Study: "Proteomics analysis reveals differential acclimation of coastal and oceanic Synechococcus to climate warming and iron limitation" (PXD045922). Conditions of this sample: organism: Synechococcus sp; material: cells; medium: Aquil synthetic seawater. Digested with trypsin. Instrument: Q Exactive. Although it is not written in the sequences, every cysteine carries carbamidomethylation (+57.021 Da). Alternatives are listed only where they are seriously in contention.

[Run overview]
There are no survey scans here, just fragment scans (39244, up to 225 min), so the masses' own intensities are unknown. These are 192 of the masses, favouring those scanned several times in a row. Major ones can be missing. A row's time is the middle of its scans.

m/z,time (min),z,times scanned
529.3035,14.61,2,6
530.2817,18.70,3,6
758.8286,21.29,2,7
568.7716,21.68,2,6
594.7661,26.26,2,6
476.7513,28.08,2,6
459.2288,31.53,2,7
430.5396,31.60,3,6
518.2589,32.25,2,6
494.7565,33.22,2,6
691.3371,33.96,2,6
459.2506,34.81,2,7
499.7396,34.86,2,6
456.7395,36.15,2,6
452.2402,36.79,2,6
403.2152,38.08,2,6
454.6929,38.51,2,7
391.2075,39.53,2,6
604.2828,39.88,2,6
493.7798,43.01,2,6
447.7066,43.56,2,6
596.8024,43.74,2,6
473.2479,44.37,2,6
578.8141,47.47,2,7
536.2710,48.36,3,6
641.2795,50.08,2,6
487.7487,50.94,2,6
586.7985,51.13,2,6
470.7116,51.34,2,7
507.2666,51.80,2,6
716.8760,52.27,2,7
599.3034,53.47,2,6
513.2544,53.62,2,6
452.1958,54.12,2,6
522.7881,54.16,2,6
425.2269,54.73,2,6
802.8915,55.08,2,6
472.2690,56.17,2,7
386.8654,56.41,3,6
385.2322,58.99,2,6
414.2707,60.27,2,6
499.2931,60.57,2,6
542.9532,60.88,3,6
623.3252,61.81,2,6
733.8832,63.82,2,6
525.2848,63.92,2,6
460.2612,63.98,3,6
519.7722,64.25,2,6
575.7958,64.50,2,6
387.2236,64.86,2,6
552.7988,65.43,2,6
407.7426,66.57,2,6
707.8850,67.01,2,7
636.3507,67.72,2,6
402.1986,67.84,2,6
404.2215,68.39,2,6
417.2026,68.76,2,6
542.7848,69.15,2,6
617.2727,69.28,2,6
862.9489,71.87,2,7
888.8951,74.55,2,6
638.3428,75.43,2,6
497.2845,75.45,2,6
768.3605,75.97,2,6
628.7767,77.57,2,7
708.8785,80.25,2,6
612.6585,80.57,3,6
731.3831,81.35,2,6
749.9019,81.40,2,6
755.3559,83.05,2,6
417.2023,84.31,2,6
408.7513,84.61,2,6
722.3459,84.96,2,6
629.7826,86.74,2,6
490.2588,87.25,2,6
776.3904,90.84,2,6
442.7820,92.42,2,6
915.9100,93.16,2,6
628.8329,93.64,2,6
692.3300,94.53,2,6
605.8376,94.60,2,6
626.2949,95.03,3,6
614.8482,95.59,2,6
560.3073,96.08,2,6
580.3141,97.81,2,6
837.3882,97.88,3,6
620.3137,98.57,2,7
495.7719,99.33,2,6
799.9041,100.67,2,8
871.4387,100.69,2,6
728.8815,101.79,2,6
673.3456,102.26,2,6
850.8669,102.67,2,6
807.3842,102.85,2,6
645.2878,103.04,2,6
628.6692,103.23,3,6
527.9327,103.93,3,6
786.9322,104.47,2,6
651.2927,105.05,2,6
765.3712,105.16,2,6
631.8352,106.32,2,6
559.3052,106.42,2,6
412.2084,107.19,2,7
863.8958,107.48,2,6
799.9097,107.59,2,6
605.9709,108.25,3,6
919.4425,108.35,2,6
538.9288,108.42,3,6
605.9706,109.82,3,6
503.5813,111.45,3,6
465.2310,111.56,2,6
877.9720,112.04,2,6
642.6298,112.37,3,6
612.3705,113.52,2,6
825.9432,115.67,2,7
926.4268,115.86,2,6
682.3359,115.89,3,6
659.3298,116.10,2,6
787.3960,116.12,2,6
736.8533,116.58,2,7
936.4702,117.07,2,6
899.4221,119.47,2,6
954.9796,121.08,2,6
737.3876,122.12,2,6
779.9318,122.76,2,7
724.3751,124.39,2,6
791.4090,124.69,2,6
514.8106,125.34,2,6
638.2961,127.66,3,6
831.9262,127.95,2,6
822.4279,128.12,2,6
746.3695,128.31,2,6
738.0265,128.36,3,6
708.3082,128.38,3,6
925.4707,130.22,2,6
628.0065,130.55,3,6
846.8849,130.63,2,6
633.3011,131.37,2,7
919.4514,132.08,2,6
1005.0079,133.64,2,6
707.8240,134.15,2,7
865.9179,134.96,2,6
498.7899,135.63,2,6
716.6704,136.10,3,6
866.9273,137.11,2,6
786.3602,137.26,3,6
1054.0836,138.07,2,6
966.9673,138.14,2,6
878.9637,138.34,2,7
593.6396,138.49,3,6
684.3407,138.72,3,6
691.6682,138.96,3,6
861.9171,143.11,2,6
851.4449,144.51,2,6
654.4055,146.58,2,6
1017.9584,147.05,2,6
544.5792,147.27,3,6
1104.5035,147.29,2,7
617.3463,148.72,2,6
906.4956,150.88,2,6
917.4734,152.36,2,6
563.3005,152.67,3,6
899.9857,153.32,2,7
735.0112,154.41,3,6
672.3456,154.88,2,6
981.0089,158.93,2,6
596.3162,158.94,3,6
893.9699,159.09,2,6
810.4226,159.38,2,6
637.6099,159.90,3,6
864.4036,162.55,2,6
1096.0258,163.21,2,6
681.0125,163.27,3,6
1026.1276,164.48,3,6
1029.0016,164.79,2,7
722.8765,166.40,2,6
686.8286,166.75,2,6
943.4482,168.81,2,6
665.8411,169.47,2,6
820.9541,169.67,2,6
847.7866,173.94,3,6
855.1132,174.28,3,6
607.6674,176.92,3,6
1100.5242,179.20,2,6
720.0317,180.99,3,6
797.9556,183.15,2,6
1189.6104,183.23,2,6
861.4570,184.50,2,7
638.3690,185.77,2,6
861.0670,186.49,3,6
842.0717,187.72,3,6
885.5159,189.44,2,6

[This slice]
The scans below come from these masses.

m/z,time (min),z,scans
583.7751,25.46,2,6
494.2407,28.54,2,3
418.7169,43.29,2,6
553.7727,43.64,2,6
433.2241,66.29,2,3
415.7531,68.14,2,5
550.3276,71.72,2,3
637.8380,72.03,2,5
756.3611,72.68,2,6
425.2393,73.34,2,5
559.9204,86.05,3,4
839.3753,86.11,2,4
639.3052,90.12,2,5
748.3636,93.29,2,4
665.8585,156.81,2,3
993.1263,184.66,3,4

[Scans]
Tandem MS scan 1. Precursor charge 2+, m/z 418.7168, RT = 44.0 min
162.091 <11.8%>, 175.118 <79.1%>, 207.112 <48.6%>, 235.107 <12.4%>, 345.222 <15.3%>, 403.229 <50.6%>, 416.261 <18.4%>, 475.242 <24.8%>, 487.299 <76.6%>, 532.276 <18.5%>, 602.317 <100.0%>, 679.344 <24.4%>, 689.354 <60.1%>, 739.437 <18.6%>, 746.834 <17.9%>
Candidate: FSDAAGLR
Probability: 99%
Ion assignments: 175.118 [y(1)], 207.112 [a(2)], 235.107 [b(2)], 345.222 [y(3)], 416.261 [y(4)], 487.299 [y(5)], 602.317 [y(6)], 689.354 [y(7)]

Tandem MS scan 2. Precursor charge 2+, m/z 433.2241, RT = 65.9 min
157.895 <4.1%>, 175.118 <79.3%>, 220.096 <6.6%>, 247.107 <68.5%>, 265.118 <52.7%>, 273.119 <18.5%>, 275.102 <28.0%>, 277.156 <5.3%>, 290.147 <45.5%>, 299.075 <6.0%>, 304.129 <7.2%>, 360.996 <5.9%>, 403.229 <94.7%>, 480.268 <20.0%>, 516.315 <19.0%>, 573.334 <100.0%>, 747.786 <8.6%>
Candidate: EYGLIDR
Probability: 99%
Ion assignments: 175.118 [y(1)], 265.118 [a(2)], 273.119 [y(2)-NH3], 275.102 [b(2)-H2O], 290.147 [y(2)], 403.229 [y(3)], 516.315 [y(4)], 573.334 [y(5)]

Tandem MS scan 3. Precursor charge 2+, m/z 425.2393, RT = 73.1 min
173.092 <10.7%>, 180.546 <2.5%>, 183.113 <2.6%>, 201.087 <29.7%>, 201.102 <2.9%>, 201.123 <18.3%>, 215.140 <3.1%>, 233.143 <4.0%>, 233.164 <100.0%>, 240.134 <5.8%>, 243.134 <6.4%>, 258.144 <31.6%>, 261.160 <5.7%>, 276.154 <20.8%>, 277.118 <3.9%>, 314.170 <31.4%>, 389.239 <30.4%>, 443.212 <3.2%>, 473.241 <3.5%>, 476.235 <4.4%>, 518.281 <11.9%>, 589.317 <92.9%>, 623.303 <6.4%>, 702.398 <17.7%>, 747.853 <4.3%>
Candidate: FIAELEK
Probability: 99%
Ion assignments: 173.092 [int(AE-CO)], 201.087 [int(AE)], 215.140 [int(EL-CO)], 233.164 [a(2)], 243.134 [int(EL)], 258.144 [y(2)-H2O], 261.160 [b(2)], 276.154 [y(2)], 314.170 [int(IAE)], 389.239 [y(3)], 443.212 [int(AELE)], 518.281 [y(4)], 589.317 [y(5)], 702.398 [y(6)]

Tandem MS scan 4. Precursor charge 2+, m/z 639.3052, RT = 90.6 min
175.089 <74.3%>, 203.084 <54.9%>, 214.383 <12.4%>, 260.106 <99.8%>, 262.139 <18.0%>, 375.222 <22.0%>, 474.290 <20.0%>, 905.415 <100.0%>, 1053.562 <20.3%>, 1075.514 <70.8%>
Candidate: AMGLSDNDVIDK
Probability: 50%
Not ruled out: AMGLSDNDVLDK, 50%
Ion assignments under the best match: 175.089 [a(2)], 203.084 [b(2)], 260.106 [b(3)], 262.139 [y(2)], 375.222 [y(3)], 474.290 [y(4)], 905.415 [y(8)], 1075.514 [y(10)]

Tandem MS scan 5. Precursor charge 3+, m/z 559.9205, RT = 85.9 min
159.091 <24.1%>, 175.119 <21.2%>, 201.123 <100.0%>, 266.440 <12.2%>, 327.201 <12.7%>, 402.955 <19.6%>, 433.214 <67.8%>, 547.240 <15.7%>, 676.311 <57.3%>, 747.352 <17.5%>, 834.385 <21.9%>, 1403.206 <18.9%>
Candidate: DLGTEAQESAGWGSNR
Probability: 90%
Ion assignments: 159.091 [imm. W], 175.119 [y(1)], 201.123 [a(2)], 433.214 [y(4)], 676.311 [y(6)], 747.352 [y(7)], 834.385 [y(8)]

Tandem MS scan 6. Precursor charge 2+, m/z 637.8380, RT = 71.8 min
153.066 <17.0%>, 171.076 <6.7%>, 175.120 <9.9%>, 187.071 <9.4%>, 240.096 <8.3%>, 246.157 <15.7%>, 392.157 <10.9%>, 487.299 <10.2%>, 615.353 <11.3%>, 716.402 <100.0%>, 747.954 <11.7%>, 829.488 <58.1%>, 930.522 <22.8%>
Candidate: EGASTITQQLAR
Probability: 99%
Ion assignments: 175.120 [y(1)], 187.071 [b(2)], 240.096 [b(3)-H2O], 246.157 [y(2)], 487.299 [y(4)], 615.353 [y(5)], 716.402 [y(6)], 829.488 [y(7)], 930.522 [y(8)]

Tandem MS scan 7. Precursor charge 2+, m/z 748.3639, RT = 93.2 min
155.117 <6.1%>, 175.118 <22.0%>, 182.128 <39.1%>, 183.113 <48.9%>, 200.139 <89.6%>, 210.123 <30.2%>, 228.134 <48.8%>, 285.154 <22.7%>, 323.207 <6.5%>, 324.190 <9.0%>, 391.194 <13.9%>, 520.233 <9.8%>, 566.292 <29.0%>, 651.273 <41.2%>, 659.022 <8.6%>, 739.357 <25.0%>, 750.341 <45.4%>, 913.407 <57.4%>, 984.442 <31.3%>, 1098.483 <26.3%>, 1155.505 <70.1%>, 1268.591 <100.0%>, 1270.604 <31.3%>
Candidate: unassigned

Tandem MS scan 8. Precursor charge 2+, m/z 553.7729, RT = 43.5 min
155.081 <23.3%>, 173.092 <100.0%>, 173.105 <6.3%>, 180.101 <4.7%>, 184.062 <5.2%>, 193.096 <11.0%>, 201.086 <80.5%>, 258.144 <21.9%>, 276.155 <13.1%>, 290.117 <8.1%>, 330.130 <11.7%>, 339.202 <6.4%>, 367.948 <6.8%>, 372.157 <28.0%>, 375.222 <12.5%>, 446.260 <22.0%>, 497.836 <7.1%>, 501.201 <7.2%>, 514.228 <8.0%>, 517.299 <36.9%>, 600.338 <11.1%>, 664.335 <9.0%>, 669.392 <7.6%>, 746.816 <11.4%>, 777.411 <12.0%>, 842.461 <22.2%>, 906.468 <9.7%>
Candidate: AEELM(+15.99)AAVEK
Probability: 99%
Ion assignments: 173.092 [a(2)], 201.086 [b(2)], 258.144 [y(2)-H2O], 276.155 [y(2)], 290.117 [int(M(+15.99)AA)], 330.130 [b(3)], 375.222 [y(3)], 446.260 [y(4)], 517.299 [y(5)], 600.338 [y(6)-CH4SO], 664.335 [y(6)], 777.411 [y(7)], 842.461 [y(8)-CH4SO], 906.468 [y(8)]

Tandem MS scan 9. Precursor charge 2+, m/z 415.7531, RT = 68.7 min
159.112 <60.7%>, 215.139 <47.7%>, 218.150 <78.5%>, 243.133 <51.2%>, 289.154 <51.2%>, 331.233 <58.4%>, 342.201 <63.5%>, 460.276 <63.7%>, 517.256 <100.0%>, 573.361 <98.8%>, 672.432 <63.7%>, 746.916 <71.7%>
Candidate: ASVIELAK
Probability: 99%
Ion assignments: 215.139 [int(IE-CO)], 218.150 [y(2)], 243.133 [int(IE)], 331.233 [y(3)], 342.201 [int(VIE)], 460.276 [y(4)], 573.361 [y(5)], 672.432 [y(6)]

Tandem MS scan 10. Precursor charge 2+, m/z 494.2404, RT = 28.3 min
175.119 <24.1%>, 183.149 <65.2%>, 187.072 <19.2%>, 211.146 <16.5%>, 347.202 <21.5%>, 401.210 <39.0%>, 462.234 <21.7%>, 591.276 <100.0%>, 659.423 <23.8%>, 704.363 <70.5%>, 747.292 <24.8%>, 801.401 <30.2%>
Candidate: GEPLEDTAR
Probability: 99%
Ion assignments: 175.119 [y(1)], 183.149 [int(PL-CO)], 187.072 [b(2)], 211.146 [int(PL)], 347.202 [y(3)], 401.210 [y(7)(2+)], 462.234 [y(4)], 591.276 [y(5)], 704.363 [y(6)], 801.401 [y(7)]

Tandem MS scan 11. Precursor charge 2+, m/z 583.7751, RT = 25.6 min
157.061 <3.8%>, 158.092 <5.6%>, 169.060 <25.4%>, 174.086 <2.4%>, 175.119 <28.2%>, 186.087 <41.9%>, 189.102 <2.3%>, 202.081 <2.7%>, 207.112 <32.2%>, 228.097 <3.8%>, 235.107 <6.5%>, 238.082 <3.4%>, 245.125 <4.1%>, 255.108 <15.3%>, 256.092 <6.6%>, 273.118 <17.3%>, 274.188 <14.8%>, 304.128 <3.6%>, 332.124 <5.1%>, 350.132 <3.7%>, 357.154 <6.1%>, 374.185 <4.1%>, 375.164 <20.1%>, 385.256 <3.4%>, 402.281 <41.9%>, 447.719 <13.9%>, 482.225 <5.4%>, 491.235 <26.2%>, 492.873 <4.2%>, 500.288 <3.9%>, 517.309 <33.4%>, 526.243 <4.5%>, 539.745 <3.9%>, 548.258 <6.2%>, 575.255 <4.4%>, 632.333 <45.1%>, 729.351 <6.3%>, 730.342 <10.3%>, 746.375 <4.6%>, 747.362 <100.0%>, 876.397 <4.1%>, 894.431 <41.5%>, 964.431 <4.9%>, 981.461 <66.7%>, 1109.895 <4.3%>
Candidate: ANSFDDDKVR
Probability: 99%
Ion assignments: 158.092 [a(2)], 169.060 [b(2)-NH3], 174.086 [int(NS-CO)], 175.119 [y(1)], 186.087 [b(2)], 202.081 [int(NS)], 207.112 [int(SF-CO)], 235.107 [int(SF)], 245.125 [a(3)], 255.108 [b(3)-H2O], 256.092 [b(3)-NH3], 273.118 [b(3)], 274.188 [y(2)], 332.124 [int(SFD-H2O)], 350.132 [int(SFD)], 374.185 [y(6)(2+)], 385.256 [y(3)-NH3], 402.281 [y(3)], 447.719 [y(7)(2+)], 482.225 [y(8)-H2O(2+)], 491.235 [y(8)(2+)], 517.309 [y(4)], 539.745 [y(9)-NH3(2+)], 548.258 [y(9)(2+)], 632.333 [y(5)], 729.351 [y(6)-H2O], 730.342 [y(6)-NH3], 747.362 [y(6)], 894.431 [y(7)], 964.431 [y(8)-NH3], 981.461 [y(8)]

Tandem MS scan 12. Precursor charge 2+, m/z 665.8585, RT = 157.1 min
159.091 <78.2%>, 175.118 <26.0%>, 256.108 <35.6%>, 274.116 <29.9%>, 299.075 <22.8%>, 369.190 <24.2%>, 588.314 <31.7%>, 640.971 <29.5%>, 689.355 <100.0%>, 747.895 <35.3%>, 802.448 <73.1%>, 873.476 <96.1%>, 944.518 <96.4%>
Candidate: WSLAALTGEVQR
Probability: 99%
Ion assignments: 159.091 [imm. W], 175.118 [y(1)], 256.108 [b(2)-H2O], 274.116 [b(2)], 369.190 [b(3)-H2O], 588.314 [y(5)], 689.355 [y(6)], 802.448 [y(7)], 873.476 [y(8)], 944.518 [y(9)]

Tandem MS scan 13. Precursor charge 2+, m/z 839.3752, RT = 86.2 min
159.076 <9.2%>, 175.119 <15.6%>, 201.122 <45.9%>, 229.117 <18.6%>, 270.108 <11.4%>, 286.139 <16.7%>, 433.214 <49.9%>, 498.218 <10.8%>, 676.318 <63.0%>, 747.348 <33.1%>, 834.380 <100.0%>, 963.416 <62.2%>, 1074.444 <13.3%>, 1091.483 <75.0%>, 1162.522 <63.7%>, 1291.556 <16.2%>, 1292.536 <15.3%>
Same neutral mass as scan 5, in a different charge state and at about the same time. Recurring here: scan 5's y(1), y(4), y(6), y(7) and y(8).
Candidate: DLGTEAQESAGWGSNR
Probability: 99%
Ion assignments: 159.076 [int(GT)], 175.119 [y(1)], 201.122 [a(2)], 229.117 [b(2)], 286.139 [b(3)], 433.214 [y(4)], 498.218 [b(5)-H2O], 676.318 [y(6)], 747.348 [y(7)], 834.380 [y(8)], 963.416 [y(9)], 1074.444 [y(10)-NH3], 1091.483 [y(10)], 1162.522 [y(11)], 1291.556 [y(12)]

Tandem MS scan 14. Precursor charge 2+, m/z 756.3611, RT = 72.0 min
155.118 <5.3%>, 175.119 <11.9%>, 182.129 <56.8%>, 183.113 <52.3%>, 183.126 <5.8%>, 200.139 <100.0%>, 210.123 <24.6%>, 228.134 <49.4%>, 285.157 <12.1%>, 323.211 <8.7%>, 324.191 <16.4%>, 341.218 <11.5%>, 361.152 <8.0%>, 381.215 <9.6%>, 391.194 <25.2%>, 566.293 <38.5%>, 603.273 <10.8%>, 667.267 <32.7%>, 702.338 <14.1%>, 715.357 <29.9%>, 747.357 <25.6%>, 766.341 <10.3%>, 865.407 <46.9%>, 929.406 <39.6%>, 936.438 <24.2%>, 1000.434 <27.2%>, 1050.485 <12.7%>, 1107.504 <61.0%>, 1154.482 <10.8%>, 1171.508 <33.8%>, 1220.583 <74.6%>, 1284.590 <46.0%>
Candidate: none found

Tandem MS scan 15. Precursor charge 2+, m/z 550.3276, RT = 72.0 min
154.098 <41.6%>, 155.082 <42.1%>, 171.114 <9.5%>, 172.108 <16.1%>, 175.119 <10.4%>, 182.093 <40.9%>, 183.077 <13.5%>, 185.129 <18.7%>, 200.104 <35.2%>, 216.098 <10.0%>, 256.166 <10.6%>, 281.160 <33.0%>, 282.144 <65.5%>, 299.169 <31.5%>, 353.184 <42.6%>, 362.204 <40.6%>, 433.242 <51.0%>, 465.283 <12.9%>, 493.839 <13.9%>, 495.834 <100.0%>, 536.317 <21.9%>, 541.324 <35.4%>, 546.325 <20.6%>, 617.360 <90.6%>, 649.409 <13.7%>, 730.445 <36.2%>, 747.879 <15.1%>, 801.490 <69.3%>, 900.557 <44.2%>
Candidate: QAVALAIASQK
Probability: 99%
Ion assignments: 171.114 [int(AV)], 172.108 [a(2)], 182.093 [b(2)-H2O], 183.077 [b(2)-NH3], 185.129 [int(AL)], 200.104 [b(2)], 216.098 [int(SQ)], 256.166 [int(ALA)], 281.160 [b(3)-H2O], 282.144 [b(3)-NH3], 299.169 [b(3)], 353.184 [b(4)-NH3], 362.204 [y(3)], 433.242 [y(4)], 465.283 [b(5)-H2O], 536.317 [b(6)-H2O], 541.324 [precursor-H2O(2+)], 546.325 [y(5)], 617.360 [y(6)], 649.409 [b(7)-H2O], 730.445 [y(7)], 801.490 [y(8)], 900.557 [y(9)]

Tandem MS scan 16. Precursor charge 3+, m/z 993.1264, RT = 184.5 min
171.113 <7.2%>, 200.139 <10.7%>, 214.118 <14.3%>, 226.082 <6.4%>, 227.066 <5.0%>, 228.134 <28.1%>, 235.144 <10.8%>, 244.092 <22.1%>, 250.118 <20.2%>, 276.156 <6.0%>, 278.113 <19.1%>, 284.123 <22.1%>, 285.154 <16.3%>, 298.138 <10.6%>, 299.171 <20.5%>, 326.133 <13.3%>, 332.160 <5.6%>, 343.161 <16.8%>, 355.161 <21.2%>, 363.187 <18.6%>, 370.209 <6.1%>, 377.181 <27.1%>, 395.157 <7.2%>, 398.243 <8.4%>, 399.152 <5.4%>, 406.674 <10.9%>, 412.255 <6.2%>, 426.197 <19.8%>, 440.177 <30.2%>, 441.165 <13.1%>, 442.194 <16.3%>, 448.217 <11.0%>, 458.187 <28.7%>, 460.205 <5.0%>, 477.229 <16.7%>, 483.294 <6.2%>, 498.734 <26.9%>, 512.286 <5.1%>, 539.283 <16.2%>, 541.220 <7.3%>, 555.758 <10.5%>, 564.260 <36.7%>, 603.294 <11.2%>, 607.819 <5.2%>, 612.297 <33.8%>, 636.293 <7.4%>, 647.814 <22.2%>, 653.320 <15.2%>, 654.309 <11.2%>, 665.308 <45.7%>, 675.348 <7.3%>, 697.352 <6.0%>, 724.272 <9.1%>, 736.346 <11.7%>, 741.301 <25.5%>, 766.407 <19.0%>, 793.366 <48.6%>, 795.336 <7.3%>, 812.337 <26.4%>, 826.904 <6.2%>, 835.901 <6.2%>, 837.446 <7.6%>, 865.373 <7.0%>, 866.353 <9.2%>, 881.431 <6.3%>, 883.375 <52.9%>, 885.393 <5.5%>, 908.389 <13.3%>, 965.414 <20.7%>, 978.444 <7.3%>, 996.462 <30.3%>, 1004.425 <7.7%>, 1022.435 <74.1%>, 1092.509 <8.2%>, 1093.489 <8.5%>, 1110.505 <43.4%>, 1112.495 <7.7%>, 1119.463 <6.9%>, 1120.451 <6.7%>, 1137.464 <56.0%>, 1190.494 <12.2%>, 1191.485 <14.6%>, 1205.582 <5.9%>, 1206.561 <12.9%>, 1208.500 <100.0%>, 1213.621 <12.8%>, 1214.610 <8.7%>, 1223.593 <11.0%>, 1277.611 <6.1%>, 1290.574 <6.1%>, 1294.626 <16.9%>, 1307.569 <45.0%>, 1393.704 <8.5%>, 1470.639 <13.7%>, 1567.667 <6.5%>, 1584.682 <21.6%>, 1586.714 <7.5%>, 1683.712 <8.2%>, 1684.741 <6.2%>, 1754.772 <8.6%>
Candidate: no reliable match

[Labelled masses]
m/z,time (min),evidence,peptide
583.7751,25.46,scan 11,ANSFDDDKVR
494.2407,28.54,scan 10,GEPLEDTAR
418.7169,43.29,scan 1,FSDAAGLR
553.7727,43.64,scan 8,AEELM(+15.99)AAVEK
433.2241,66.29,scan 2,EYGLIDR
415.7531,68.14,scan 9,ASVIELAK
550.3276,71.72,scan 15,QAVALAIASQK
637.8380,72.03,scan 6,EGASTITQQLAR
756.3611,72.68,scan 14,unlabelled
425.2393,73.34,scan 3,FIAELEK
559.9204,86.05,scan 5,DLGTEAQESAGWGSNR
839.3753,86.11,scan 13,DLGTEAQESAGWGSNR
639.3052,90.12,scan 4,AMGLSDNDVIDK (I or L uncertain)
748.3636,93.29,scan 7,unlabelled
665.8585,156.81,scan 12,WSLAALTGEVQR
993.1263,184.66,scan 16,unlabelled